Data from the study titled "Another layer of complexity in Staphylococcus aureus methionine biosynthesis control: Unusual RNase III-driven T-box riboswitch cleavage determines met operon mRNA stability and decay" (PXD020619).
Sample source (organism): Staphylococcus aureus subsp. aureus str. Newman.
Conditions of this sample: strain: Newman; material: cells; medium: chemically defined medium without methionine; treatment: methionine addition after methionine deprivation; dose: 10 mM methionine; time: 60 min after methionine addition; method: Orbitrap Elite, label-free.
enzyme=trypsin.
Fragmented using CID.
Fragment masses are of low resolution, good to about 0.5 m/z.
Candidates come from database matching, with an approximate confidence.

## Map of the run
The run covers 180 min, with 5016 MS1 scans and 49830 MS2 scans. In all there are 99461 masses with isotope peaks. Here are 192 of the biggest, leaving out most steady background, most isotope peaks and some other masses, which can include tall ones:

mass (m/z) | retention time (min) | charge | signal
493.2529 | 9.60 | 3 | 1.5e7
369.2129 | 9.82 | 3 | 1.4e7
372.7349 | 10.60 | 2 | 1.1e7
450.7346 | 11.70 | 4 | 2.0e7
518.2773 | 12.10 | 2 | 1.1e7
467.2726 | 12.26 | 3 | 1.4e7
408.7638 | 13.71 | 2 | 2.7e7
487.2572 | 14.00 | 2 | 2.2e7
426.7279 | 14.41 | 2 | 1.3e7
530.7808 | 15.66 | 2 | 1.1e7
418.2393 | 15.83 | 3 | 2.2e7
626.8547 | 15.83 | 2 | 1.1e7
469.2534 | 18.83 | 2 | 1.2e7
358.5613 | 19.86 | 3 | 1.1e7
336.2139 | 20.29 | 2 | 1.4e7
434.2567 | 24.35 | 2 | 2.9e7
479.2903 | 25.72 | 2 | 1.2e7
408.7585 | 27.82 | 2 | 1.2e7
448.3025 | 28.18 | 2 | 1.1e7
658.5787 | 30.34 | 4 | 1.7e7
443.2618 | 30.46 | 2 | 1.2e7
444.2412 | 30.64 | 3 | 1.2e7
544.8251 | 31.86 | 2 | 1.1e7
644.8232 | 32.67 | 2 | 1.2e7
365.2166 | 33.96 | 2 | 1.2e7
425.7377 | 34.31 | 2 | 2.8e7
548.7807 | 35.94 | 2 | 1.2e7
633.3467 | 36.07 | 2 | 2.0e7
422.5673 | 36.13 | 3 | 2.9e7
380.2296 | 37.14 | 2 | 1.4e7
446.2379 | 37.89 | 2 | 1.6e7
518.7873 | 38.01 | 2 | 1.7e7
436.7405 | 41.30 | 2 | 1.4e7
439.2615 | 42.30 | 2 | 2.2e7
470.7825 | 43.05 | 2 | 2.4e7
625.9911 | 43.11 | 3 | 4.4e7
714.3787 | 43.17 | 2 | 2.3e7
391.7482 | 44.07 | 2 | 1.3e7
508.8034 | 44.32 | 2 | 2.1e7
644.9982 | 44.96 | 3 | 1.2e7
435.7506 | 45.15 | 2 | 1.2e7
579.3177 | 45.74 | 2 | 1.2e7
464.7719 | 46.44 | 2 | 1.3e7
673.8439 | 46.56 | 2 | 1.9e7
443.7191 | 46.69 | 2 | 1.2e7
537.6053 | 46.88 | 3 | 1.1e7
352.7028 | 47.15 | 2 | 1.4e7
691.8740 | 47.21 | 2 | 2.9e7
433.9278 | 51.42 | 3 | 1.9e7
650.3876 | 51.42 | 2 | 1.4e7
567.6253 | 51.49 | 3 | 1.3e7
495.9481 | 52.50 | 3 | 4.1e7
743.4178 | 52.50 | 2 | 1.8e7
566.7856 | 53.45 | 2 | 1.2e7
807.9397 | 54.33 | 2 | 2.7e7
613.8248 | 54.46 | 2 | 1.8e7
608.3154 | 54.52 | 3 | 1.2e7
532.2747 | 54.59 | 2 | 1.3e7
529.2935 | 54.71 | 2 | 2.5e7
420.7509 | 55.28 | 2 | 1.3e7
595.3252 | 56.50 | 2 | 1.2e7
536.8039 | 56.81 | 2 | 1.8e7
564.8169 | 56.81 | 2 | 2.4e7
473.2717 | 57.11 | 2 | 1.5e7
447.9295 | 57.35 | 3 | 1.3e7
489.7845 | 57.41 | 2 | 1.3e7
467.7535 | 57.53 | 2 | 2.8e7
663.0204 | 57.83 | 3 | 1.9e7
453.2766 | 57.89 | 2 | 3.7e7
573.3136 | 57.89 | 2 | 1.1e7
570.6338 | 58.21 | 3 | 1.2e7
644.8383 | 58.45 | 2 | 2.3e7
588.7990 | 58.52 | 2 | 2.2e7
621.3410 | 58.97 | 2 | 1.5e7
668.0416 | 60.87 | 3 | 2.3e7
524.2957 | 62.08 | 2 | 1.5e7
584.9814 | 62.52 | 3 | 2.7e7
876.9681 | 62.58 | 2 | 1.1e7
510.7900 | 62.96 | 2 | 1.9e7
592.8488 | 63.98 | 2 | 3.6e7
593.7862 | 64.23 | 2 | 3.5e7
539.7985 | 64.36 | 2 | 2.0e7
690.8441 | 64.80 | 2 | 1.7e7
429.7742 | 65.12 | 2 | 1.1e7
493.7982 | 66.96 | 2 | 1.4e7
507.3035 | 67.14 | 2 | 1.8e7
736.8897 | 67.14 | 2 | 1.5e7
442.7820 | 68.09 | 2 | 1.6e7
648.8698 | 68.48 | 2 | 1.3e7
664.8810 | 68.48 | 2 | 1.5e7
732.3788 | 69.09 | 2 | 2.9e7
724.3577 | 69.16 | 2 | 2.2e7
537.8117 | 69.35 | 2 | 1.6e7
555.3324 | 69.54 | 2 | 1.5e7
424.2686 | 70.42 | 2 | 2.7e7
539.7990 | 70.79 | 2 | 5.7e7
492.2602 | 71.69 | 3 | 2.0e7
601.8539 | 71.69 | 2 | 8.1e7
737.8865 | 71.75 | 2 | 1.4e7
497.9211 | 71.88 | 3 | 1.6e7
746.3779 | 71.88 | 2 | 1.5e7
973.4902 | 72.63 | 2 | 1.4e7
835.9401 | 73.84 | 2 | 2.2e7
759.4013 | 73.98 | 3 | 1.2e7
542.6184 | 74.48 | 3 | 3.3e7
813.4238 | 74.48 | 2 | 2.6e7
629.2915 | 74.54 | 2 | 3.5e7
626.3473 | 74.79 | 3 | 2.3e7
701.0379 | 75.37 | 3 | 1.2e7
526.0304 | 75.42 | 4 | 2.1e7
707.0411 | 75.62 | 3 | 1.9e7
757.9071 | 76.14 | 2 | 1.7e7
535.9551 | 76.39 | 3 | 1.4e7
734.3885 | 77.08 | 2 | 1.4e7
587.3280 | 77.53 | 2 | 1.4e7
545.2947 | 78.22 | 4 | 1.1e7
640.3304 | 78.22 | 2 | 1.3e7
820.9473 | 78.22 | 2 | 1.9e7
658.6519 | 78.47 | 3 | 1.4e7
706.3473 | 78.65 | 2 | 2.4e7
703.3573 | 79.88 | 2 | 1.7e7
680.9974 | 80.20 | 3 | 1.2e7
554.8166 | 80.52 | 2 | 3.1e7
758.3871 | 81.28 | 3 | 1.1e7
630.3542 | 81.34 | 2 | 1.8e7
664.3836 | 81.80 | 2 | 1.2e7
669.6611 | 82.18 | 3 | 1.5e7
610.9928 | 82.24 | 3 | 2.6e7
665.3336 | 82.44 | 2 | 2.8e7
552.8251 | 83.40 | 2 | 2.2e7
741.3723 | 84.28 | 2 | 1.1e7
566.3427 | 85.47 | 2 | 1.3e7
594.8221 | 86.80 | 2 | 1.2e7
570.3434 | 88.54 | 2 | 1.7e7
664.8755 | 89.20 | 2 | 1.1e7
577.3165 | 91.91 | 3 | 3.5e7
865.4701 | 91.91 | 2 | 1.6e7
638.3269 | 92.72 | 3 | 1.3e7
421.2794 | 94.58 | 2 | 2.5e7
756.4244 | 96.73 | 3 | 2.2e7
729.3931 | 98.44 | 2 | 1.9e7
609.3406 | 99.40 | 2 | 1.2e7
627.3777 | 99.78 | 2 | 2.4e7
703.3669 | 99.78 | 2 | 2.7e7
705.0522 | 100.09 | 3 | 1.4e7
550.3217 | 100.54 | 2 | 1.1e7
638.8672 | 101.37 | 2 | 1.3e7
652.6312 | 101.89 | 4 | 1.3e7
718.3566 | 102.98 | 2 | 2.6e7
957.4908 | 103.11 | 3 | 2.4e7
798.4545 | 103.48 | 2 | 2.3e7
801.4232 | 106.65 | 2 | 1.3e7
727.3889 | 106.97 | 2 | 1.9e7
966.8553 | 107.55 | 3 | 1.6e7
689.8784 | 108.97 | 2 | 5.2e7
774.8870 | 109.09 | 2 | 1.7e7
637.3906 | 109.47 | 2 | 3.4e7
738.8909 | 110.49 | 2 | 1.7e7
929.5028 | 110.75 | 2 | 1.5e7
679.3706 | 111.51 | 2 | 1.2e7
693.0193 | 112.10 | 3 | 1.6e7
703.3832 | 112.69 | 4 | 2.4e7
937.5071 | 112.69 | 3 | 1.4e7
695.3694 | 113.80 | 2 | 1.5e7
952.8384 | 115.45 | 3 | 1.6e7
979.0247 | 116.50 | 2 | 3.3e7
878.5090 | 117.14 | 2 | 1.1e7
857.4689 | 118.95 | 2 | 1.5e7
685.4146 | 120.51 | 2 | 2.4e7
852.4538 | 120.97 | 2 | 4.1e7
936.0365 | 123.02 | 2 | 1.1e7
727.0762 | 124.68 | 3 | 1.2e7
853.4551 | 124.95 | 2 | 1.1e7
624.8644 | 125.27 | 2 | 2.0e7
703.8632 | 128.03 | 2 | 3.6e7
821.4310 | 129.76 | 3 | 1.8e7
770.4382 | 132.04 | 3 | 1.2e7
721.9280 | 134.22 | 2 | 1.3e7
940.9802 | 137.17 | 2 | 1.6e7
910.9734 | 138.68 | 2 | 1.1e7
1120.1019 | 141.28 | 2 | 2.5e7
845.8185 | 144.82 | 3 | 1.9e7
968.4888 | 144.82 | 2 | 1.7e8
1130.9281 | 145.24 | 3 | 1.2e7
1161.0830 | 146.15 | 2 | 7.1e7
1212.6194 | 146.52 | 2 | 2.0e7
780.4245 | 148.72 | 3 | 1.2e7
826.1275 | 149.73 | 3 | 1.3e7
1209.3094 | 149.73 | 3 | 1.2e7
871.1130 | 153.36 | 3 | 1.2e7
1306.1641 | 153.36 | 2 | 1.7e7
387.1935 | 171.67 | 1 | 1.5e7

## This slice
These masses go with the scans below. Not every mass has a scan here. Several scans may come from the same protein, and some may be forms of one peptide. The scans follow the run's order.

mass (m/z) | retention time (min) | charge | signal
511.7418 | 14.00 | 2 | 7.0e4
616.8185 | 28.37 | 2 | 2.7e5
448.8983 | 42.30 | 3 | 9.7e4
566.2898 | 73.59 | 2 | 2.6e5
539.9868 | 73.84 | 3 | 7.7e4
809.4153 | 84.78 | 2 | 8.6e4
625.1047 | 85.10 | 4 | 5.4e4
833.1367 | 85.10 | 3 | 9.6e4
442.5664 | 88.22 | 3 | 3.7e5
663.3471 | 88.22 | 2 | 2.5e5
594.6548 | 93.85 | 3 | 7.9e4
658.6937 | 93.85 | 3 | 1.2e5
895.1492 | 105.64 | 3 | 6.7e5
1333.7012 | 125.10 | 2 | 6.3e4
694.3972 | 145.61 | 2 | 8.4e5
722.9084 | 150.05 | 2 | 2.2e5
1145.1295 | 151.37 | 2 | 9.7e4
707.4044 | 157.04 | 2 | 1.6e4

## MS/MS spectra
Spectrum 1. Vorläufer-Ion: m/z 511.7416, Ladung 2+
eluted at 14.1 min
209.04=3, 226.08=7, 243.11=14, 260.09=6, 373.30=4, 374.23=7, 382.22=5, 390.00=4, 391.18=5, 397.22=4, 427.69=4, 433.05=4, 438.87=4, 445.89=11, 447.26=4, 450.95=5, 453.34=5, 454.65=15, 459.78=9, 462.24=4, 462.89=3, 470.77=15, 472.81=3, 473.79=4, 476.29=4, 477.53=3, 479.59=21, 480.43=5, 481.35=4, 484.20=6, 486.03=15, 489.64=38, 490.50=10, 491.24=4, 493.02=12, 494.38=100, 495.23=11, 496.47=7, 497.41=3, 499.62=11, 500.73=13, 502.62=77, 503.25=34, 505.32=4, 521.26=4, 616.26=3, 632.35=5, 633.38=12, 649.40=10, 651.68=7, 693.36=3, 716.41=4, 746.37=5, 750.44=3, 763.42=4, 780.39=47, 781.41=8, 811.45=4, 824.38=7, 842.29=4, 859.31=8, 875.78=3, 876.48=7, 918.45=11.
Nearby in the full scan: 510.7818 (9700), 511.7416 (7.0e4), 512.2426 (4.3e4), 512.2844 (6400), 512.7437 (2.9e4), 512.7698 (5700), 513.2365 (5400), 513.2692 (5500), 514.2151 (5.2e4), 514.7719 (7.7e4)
Peaks accounted for:
260.09	y2 +LK
391.18	y3 +M
505.32	y4 +N
633.38	y5 +Q
780.39	y6 +M(ox)
454.65	y7++ +Q
243.11	b2 +NQ
632.35	b5 +M(ox)QN
876.48	b7 +ML
374.23	y3-NH3
226.08	b2-NH3
746.37	b6-NH3
859.31	b7-NH3
502.62	precursor-H2O++
781.41	y6 M+1
Sequences that fit:
#1 NQM(ox)QNMLK | highly likely, 85%
#2 NQMQNM(ox)LK | less likely, 10%
Same sequence; the site is what is uncertain.

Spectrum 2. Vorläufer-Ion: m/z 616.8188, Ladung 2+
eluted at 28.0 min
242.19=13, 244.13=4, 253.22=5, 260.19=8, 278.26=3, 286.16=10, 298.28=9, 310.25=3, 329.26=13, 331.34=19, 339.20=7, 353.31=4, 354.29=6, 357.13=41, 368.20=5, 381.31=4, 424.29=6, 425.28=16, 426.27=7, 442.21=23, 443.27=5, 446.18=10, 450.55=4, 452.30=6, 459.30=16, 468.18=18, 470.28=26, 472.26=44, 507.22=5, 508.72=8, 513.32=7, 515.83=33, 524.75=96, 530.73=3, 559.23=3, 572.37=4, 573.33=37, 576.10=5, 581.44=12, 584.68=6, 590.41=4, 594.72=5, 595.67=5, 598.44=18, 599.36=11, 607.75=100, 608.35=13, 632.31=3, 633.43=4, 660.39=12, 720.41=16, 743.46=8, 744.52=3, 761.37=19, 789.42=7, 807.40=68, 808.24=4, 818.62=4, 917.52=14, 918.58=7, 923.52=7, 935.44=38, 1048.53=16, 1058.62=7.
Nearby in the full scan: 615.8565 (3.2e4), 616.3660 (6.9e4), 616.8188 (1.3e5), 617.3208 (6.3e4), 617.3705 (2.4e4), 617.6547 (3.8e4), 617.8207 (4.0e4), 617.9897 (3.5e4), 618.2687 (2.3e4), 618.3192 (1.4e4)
Peaks accounted for:
472.26	y4
573.33	y5 +T
720.41	y6 +M(ox)
807.40	y7 +S
935.44	y8 +Q
468.18	y8++
1048.53	y9 +I
524.75	y9++
581.44	y10++ +I
298.28	b3 +AII
426.27	b4 +Q
513.32	b5 +S
660.39	b6 +M(ox)
761.37	b7 +T
1058.62	b10 +PAE
286.16	y2-H2O
789.42	y7-H2O
917.52	y8-H2O
459.30	y8-H2O++
515.83	y9-H2O++
743.46	b7-H2O
607.75	precursor-H2O++
808.24	y7 M+1
918.58	y8-H2O M+1
Sequences that fit:
#1 AIIQSM(ox)TPAER | almost certain, 99%

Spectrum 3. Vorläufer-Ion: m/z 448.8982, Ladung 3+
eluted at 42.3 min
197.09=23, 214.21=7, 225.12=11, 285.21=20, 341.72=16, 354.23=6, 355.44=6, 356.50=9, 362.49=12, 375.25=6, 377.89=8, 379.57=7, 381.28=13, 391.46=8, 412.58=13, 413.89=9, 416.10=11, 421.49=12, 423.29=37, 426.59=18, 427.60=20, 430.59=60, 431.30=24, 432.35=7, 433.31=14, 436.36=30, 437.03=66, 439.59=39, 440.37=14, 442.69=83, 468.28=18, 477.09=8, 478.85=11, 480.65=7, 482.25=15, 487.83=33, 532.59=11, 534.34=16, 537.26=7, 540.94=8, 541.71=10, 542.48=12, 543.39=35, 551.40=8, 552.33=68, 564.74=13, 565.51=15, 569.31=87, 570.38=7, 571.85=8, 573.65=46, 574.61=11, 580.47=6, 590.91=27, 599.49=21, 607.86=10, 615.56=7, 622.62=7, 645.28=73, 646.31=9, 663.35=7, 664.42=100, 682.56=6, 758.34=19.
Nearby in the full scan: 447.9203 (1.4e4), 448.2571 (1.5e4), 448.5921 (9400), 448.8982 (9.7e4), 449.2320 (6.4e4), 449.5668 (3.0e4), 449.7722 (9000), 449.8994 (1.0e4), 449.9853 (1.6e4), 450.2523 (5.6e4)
Peaks accounted for:
381.28	y3 +PHK
468.28	y4 +S
569.31	y5 +T
285.21	y5++
682.56	y6 +I
341.72	y6++
423.29	y7++ +Y
487.83	y8++ +E
552.33	y9++ +E
663.35	b5
439.59	b7++ +IT
225.12	b2-NH3
354.23	b3-NH3
482.25	b4-H2O
590.91	b10-H2O++
214.21	a2
570.38	y5 M+1
Sequences that fit:
#1 QLEEYITSPHK | almost certain, 99%

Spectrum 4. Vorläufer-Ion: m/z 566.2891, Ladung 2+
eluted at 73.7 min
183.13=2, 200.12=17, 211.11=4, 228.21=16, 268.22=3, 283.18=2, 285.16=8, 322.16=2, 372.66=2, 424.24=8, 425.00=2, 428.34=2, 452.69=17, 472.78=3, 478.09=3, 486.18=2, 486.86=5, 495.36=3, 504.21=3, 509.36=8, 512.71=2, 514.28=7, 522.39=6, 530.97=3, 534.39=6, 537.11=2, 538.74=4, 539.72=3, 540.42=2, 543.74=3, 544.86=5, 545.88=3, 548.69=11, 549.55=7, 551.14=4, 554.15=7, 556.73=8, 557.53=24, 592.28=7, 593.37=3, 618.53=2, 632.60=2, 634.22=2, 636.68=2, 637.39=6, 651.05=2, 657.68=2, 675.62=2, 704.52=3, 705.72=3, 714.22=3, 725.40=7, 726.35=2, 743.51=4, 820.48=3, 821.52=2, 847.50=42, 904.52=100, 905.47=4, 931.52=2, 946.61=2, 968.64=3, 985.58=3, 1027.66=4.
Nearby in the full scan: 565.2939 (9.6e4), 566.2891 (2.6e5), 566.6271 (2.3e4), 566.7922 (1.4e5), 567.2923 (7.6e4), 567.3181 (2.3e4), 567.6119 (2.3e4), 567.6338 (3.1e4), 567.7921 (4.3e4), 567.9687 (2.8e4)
Peaks accounted for:
522.39	y4
637.39	y5 +D
847.50	y7 +PL
424.24	y7++
904.52	y8 +G
452.69	y8++
509.36	y9++ +L
228.21	b2 +NL
285.16	b3 +G
495.36	b5 +PL
725.40	b7 +DD
985.58	b9 +IM(ox)
211.11	b2-NH3
268.22	b3-NH3
592.28	b6-H2O
820.48	b8-H2O
200.12	a2
557.53	precursor-H2O++
726.35	b7 M+1
905.47	y8 M+1
Sequences that fit:
#1 NLGPLDDIM(ox)K | almost certain, 99%

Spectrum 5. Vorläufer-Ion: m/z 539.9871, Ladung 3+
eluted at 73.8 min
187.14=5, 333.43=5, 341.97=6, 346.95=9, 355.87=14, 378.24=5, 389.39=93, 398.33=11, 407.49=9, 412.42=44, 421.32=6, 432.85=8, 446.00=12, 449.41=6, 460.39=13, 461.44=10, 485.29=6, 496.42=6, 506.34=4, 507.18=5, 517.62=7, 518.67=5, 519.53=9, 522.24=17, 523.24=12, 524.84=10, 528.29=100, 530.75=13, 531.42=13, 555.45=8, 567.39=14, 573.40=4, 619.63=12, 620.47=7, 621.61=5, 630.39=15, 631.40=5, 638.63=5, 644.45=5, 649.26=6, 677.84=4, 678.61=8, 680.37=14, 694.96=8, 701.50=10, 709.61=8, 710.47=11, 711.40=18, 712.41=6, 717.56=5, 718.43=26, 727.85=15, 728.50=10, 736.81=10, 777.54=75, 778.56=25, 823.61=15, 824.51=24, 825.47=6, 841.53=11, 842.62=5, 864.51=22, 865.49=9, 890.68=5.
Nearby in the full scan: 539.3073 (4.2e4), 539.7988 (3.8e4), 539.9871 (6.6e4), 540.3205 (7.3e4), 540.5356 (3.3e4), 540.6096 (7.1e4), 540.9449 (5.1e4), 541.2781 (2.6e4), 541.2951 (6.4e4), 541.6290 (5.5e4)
Peaks accounted for:
496.42	y4
567.39	y5 +A
680.37	y6 +L
777.54	y7 +P
389.39	y7++
890.68	y8 +L
446.00	y8++
519.53	y9++ +F
638.63	y11++ +HT
694.96	y12++ +I
728.50	b6
841.53	b7 +L
421.32	b7++
630.39	b11++
710.47	b6-H2O
711.40	b6-NH3
412.42	b7-H2O++
736.81	b13++ or y13-H2O++
712.41	b6-NH3 M+1
778.56	y7 M+1
842.62	b7 M+1
Sequences that fit:
#1 QTIHTFLPLAHIVK | almost certain, 99%

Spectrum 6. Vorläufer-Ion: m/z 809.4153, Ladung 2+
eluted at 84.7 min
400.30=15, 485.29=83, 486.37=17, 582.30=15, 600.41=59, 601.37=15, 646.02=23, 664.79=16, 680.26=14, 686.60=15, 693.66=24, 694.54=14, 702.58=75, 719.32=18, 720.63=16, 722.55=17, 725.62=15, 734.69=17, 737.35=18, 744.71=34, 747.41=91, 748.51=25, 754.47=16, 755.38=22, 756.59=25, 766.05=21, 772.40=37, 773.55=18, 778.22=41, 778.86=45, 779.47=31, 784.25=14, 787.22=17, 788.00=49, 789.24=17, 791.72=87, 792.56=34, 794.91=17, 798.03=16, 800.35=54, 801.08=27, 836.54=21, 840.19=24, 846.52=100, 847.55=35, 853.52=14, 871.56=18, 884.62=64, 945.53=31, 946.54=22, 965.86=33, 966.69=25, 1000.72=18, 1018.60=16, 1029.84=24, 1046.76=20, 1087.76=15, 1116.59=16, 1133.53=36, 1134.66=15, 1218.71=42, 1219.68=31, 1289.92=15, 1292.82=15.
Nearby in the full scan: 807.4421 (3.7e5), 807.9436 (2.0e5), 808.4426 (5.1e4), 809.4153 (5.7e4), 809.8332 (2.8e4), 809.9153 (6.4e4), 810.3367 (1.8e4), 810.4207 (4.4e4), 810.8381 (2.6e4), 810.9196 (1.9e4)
Peaks accounted for:
485.29	y4
600.41	y5 +D
747.41	y6 +F
846.52	y7 +V
945.53	y8 +V
1218.71	y11 +N(deam)GT
702.58	y13++ +NA
400.30	b4
772.40	b8
871.56	b9 +V
1018.60	b10 +F
1133.53	b11 +D
582.30	y5-H2O
754.47	b8-H2O
755.38	b8-NH3
853.52	b9-H2O
1116.59	b11-NH3
800.35	precursor-H2O++
486.37	y4 M+1
601.37	y5 M+1
748.51	y6 M+1
773.55	b8 M+1
847.55	y7 M+1
946.54	y8 M+1
1134.66	b11 M+1
1219.68	y11 M+1
Sequences that fit:
#1 TLNAN(deam)GTVVFDPNVR | highly likely, 95%

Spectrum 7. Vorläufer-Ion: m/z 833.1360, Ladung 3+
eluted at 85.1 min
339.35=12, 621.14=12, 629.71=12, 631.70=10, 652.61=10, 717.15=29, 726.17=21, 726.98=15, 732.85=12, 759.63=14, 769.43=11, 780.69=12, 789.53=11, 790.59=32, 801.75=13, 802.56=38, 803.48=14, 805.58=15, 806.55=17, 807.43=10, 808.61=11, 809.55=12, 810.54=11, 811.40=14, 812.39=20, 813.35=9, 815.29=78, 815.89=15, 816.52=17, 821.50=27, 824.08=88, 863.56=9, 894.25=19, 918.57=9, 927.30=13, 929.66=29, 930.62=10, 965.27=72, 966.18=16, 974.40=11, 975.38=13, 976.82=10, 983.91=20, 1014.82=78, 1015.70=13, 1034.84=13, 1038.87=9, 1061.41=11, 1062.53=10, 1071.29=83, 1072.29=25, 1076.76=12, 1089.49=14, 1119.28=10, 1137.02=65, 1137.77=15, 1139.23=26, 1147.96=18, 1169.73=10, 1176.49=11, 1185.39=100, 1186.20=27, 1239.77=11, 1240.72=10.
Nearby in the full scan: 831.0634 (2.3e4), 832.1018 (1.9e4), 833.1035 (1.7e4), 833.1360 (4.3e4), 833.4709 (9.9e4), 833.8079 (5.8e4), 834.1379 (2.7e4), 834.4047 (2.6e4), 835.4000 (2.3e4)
Peaks accounted for:
1239.77	y12
894.25	y16++
929.66	y17++ +A
965.27	y18++ +A
1014.82	y19++ +V
1071.29	y20++ +L
1137.02	y21++ +M
1185.39	y22++ +P
790.59	y22+++
629.71	b11++
927.30	b17++
983.91	b18++ +L
1147.96	b21++ +QTV
1176.49	b22++ or y22-H2O++
1240.72	y12 M+1
Sequences that fit:
#1 KPMLVAADIYRPAAINQLQTVGK | almost certain, 99%

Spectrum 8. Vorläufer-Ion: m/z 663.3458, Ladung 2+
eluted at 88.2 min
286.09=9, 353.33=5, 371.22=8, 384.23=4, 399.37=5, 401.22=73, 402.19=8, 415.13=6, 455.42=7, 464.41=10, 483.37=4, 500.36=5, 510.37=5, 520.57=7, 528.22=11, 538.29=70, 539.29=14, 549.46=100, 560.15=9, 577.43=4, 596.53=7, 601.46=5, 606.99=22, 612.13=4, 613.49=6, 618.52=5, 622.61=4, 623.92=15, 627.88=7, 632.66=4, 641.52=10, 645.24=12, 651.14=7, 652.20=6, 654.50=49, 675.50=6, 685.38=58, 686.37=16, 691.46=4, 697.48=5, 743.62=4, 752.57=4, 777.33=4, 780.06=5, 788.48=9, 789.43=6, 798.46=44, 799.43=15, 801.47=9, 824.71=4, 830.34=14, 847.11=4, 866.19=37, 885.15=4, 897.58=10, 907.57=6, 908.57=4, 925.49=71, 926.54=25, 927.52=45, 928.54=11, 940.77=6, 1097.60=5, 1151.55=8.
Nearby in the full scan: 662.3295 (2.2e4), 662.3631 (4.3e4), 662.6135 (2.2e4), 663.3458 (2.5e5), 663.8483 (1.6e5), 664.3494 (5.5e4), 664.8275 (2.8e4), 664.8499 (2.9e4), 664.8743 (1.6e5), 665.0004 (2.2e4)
Peaks accounted for:
401.22	y3 +PER
538.29	y4 +H
685.38	y5 +F
798.46	y6 +L
927.52	y7 +E
464.41	y7++
1097.60	y9 +GL
549.46	y9++
606.99	y10++ +D
286.09	b3 +LDG
399.37	b4 +L
528.22	b5 +E
788.48	b7 +LF
925.49	b8 +H
1151.55	b10 +PE
384.23	y3-NH3
510.37	b5-H2O
907.57	b8-H2O
371.22	a4
654.50	precursor-H2O++
402.19	y3 M+1
539.29	y4 M+1
686.37	y5 M+1
789.43	b7 M+1
799.43	y6 M+1
908.57	b8-H2O M+1
926.54	b8 M+1
928.54	y7 M+1
Sequences that fit:
#1 LDGLELFHPER | almost certain, 99%

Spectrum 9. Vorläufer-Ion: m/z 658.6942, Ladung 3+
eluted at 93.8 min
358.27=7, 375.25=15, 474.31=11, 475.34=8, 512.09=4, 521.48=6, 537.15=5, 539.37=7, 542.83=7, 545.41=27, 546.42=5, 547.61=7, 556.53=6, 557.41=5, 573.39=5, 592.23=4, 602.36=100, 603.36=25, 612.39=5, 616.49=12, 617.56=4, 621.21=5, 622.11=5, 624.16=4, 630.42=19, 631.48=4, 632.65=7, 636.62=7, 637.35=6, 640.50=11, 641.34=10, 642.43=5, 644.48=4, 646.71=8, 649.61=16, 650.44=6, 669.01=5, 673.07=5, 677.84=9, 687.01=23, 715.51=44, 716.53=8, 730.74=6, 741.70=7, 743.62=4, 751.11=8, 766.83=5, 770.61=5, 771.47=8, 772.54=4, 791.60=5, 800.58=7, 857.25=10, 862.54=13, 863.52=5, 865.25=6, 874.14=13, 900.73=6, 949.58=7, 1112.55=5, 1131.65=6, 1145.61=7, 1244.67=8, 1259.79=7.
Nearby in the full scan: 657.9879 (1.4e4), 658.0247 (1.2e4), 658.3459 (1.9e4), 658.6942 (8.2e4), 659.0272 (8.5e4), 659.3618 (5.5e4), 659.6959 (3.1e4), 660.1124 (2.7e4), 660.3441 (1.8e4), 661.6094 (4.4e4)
Peaks accounted for:
375.25	y3 +ISR
474.31	y4 +V
545.41	y5 +A
602.36	y6 +G
715.51	y7 +I
862.54	y8 +F
874.14	y18++
539.37	b5
640.50	b6 +T
1112.55	b12
1259.79	b13 +F
630.42	b13++
687.01	b14++ +I
751.11	b16++ +GA
800.58	b17++ +V
857.25	b18++ +I
677.84	b14-H2O++
546.42	y5 M+1
603.36	y6 M+1
716.53	y7 M+1
863.52	y8 M+1
Sequences that fit:
#1 VKPVDTTGAGDAFIGAVISR | almost certain, 99%

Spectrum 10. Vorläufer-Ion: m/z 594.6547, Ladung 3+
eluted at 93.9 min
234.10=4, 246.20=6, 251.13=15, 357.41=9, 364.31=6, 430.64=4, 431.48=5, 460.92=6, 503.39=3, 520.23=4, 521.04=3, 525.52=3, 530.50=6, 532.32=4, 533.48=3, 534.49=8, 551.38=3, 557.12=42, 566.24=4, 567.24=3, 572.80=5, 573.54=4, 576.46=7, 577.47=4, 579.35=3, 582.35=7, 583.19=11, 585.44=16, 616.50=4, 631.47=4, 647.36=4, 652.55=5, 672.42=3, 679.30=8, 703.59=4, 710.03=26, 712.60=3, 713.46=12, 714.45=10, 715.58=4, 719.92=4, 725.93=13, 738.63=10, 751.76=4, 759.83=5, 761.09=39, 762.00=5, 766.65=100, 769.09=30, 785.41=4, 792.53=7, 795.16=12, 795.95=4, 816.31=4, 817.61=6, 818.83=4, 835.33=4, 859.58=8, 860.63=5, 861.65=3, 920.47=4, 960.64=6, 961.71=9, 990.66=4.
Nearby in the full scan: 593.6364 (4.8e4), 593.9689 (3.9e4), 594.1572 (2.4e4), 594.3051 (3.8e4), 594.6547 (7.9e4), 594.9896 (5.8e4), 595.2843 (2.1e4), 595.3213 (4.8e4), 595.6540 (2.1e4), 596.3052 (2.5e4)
Peaks accounted for:
246.20	y2 +VK
503.39	y4 +KE
616.50	y5 +L
859.58	y7 +NE
990.66	y8 +M
652.55	y11++ +EAL
710.03	y12++ +D
766.65	y13++ +I
557.12	y14+++ +H
251.13	b2 +LH
364.31	b3 +I
679.30	b6 +DEA
792.53	b7 +L
769.09	b13++
860.63	y7 M+1
Sequences that fit:
#1 LHIDEALMNELKEVK | almost certain, 99%

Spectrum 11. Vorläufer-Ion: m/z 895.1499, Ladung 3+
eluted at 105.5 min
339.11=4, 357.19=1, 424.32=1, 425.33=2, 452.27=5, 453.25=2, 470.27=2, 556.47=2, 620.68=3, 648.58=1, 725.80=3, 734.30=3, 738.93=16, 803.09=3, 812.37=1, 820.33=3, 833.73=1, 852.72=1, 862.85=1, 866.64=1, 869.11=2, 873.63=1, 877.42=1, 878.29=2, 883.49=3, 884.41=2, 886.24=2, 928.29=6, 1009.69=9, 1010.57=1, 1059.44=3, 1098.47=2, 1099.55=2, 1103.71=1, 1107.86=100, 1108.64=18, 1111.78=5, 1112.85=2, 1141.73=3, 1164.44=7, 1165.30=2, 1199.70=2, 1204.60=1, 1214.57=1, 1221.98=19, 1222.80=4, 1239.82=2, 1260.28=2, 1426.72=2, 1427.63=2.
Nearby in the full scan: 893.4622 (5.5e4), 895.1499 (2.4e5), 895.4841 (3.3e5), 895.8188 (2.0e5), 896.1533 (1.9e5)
Peaks accounted for:
1111.78	y10
556.47	y10++
620.68	y11++ +K
734.30	y13++ +QV
820.33	y15++ +GD
928.29	y17++ +SE
1009.69	y18++ +Y
1059.44	y19++ +V
1107.86	y20++ +P
738.93	y20+++
1164.44	y21++ +I
1221.98	y22++ +D
339.11	b3-H2O
452.27	b4-H2O
1199.70	b11-H2O
1426.72	b13-H2O
1112.85	y10 M+1
1427.63	b13-H2O M+1
Sequences that fit:
#1 QIDIPVYSEGDQVKPQQIVTNALK | almost certain, 99%

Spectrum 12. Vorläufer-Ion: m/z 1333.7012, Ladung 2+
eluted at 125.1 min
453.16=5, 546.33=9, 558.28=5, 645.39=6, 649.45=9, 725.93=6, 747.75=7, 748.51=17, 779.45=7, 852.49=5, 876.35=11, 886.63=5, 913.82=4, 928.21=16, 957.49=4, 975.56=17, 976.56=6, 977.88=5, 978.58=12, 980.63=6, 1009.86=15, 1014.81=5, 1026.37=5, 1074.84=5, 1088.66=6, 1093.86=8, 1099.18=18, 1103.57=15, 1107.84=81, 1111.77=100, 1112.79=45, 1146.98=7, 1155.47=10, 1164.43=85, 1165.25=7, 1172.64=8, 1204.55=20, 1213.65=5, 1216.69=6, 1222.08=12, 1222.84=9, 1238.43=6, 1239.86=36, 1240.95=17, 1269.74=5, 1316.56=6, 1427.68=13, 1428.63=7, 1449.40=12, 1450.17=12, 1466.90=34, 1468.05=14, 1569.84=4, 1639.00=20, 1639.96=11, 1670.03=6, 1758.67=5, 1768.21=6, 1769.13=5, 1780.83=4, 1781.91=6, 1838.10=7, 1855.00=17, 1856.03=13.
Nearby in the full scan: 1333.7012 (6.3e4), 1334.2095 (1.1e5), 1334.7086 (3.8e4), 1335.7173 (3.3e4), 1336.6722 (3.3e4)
Compared with scan 11, this peptide measures about 17.04 Da lighter. The peaks in common include that scan's y10, y17++, y18++, y20++, y21++ and y22++.
Peaks accounted for:
546.33	y5
645.39	y6 +V
886.63	y8 +QI
1014.81	y9 +Q
1111.77	y10 +P
1239.86	y11 +K
1466.90	y13 +QV
1639.00	y15 +GD
1855.00	y17 +SE
928.21	y17++
1009.86	y18++ +Y
1107.84	y20++ +PV
1164.43	y21++ +I
1222.08	y22++ +D
453.16	b4
649.45	b6 +PV
1427.68	b13
1780.83	b16 +KPQ
1838.10	y17-NH3
1172.64	a11
1112.79	y10 M+1
1240.95	y11 M+1
1428.63	b13 M+1
1468.05	y13 M+1
1639.96	y15 M+1
1781.91	b16 M+1
1856.03	y17 M+1
Sequences that fit:
#1 (pyro)-QIDIPVYSEGDQVKPQQIVTNALK | almost certain, 99%

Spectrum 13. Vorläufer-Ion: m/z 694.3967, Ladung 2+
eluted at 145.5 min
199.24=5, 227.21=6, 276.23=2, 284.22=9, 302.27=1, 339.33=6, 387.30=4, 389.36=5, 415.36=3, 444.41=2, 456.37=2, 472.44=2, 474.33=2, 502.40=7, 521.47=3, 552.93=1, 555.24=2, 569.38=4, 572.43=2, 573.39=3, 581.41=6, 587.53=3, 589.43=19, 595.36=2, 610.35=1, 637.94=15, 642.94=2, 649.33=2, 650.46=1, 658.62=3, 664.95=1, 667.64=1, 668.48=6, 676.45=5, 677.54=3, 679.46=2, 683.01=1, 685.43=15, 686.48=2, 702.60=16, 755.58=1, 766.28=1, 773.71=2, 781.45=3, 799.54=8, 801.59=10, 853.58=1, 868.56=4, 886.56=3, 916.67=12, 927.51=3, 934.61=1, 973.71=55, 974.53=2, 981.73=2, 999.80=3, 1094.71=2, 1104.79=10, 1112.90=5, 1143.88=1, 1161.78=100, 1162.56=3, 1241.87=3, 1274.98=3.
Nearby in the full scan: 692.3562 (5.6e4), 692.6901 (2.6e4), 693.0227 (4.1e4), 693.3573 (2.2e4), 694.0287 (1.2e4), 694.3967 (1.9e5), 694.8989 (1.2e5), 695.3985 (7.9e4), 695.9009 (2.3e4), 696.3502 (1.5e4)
Peaks accounted for:
276.23	y2 +EK
389.36	y3 +I
502.40	y4 +L
589.43	y5 +S
702.60	y6 +L
801.59	y7 +V
916.67	y8 +D
973.71	y9 +G
1104.79	y10 +M
1161.78	y11 +G
581.41	y11++
637.94	y12++ +L
227.21	b2 +IL
284.22	b3 +G
415.36	b4 +M
587.53	b6 +GD
799.54	b8 +VL
886.56	b9 +S
999.80	b10 +L
1112.90	b11 +I
1241.87	b12 +E
569.38	b6-H2O
668.48	b7-H2O
781.45	b8-H2O
868.56	b9-H2O
1094.71	b11-H2O
199.24	a2
387.30	a4
444.41	a5
685.43	precursor-H2O++
974.53	y9 M+1
Sequences that fit:
#1 ILGMGDVLSLIEK | almost certain, 99%

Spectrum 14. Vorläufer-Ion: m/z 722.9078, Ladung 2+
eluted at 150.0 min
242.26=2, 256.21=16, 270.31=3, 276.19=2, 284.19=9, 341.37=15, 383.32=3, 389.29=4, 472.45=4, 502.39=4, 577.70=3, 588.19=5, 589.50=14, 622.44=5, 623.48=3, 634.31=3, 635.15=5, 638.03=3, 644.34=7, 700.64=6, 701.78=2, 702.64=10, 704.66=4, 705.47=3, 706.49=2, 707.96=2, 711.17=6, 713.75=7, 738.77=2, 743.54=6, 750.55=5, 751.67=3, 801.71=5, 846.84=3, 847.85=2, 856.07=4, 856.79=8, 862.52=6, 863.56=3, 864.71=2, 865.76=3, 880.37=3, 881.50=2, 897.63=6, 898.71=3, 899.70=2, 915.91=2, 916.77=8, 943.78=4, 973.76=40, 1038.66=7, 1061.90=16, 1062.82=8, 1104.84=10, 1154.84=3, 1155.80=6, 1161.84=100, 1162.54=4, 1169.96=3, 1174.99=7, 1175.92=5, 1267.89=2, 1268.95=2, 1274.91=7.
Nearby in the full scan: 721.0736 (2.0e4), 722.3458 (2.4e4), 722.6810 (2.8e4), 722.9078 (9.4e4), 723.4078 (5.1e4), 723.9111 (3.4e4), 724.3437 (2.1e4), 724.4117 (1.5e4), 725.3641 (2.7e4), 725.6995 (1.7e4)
Compared with scan 13, this peptide measures about 57.02 Da heavier. Recurring here: scan 13's y5, y6, y7, y8, y9, y10, y11 and y12++. Shifted by that mass: scan 13's b2 to 284.19, b3 to 341.37, b4 to 472.45, b8 to 856.79, b9 to 943.78.
Peaks accounted for:
389.29	y3 +IEK
502.39	y4 +L
589.50	y5 +S
702.64	y6 +L
801.71	y7 +V
916.77	y8 +D
973.76	y9 +G
1104.84	y10 +M
1161.84	y11 +G
1274.91	y12 +L
638.03	y12++
284.19	b2 +(cam)-IL
341.37	b3 +G
472.45	b4 +M
743.54	b7 +GDV
856.79	b8 +L
943.78	b9 +S
1169.96	b11 +LI
1038.66	b10-H2O
Sequences that fit:
#1 (cam)-ILGMGDVLSLIEK | highly likely, 85%

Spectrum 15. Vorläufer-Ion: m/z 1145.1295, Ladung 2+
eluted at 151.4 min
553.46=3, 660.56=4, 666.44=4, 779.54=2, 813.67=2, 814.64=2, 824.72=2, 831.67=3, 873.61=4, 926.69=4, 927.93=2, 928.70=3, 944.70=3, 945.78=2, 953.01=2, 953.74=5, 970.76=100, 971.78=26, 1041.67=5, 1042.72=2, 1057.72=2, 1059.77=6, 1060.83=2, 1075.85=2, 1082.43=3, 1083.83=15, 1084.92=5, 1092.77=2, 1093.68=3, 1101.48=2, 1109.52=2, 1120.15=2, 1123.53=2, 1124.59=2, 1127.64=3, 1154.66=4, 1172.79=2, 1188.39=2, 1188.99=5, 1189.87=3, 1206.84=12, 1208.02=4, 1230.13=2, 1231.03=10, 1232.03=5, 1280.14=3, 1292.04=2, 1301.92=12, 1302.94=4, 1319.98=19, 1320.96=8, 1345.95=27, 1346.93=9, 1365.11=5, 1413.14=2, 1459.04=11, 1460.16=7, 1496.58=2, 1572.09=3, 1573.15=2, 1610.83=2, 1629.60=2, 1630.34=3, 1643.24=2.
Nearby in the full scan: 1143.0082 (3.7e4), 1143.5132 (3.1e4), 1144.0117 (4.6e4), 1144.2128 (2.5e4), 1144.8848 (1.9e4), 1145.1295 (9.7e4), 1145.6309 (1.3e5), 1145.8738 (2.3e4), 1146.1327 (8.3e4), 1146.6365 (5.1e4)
Peaks accounted for:
660.56	y6
873.61	y8 +NV
970.76	y9 +P
1083.83	y10 +I
1231.03	y11 +F
1345.95	y12 +D
1459.04	y13 +I
1572.09	y14 +L
1643.24	y15 +A
831.67	b8
944.70	b9 +I
1059.77	b10 +D
1206.84	b11 +F
1319.98	b12 +I
953.74	y9-NH3
813.67	b8-H2O
926.69	b9-H2O
1041.67	b10-H2O
1301.92	b12-H2O
945.78	b9 M+1
1042.72	b10-H2O M+1
1060.83	b10 M+1
1084.92	y10 M+1
1208.02	b11 M+1
1232.03	y11 M+1
1320.96	b12 M+1
1346.93	y12 M+1
1460.16	y13 M+1
1573.15	y14 M+1
Sequences that fit:
#1 LFSIGEALIDFIPNVTNANLK | almost certain, 99%

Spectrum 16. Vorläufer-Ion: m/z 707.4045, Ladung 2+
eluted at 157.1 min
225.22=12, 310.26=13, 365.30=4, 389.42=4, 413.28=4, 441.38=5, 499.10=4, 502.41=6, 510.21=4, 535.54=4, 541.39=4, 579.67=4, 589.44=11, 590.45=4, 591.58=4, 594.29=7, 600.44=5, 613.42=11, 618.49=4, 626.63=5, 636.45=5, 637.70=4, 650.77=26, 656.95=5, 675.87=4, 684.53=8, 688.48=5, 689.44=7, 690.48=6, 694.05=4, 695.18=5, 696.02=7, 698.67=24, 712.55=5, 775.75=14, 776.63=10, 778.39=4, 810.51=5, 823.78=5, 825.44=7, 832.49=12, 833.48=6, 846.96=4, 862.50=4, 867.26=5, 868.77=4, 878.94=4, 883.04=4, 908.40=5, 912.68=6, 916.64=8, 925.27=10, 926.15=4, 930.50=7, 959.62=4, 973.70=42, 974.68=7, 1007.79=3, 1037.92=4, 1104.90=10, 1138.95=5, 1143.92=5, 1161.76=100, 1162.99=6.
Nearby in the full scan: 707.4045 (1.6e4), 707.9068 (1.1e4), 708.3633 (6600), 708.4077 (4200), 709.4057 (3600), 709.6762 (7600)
Relative to scan 13, this peptide measures about 26.02 Da heavier. Recurring here: that scan's y3, y4, y5, y8, y9 and y11. Shifted by that mass: scan 13's b3 to 310.26, b4 to 441.38, b6 to 613.42, b9 to 912.68.
Peaks accounted for:
389.42	y3 +IEK
502.41	y4 +L
589.44	y5 +S
916.64	y8 +DVL
973.70	y9 +G
1161.76	y11 +GM
310.26	b3 +(+26)-ILG
441.38	b4 +M
613.42	b6 +GD
712.55	b7 +V
912.68	b9 +LS
684.53	y6-H2O
225.22	a2
413.28	a4
698.67	precursor-H2O++
590.45	y5 M+1
974.68	y9 M+1
Sequences that fit:
#1 (+26)-ILGMGDVLSLIEK | more likely than not, 75%

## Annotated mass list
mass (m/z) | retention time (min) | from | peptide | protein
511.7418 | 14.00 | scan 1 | NQM(ox)QNMLK (site uncertain) | ffh
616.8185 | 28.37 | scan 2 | AIIQSM(ox)TPAER | ffh
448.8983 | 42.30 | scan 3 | QLEEYITSPHK | Uncharacterized protein (A0A0H3KBD2)
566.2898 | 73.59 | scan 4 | NLGPLDDIM(ox)K | ffh
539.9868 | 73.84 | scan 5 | QTIHTFLPLAHIVK | Uncharacterized protein (A0A0H3K9I5)
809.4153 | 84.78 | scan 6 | TLNAN(deam)GTVVFDPNVR | Uncharacterized protein (A0A0H3K9I5)
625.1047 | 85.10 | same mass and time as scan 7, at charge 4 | KPMLVAADIYRPAAINQLQTVGK | ffh
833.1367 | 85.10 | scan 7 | KPMLVAADIYRPAAINQLQTVGK | ffh
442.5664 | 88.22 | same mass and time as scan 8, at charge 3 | LDGLELFHPER | ffh
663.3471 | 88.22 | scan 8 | LDGLELFHPER | ffh
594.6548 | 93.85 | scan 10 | LHIDEALMNELKEVK | ffh
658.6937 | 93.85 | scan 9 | VKPVDTTGAGDAFIGAVISR | Uncharacterized protein (A0A0H3K9I5)
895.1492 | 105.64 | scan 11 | QIDIPVYSEGDQVKPQQIVTNALK | ffh
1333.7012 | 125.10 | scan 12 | (pyro)-QIDIPVYSEGDQVKPQQIVTNALK | ffh
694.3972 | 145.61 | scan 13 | ILGMGDVLSLIEK | ffh
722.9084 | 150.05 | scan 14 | (cam)-ILGMGDVLSLIEK | ffh
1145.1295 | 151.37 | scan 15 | LFSIGEALIDFIPNVTNANLK | Uncharacterized protein (A0A0H3K9I5)
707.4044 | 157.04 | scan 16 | (+26)-ILGMGDVLSLIEK (uncertain) | ffh, if the peptide is right

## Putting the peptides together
- Scans 1, 2, 4, 7, 8, 10, 11, 12, 13 and 14: 8 peptides of Signal recognition particle protein (ffh, A0A0H3K7R7). These scans cover residues 132-178, 196-210, 280-290, 295-307, 343-352, 378-388 and 442-449 of its 455 residues. Scan 16 may belong here too.
- Scans 5, 6, 9 and 15: 4 peptides of Uncharacterized protein (NWMN_1947, A0A0H3K9I5). These scans cover residues 4-24, 154-168, 180-193 and 249-268 of its 319 residues.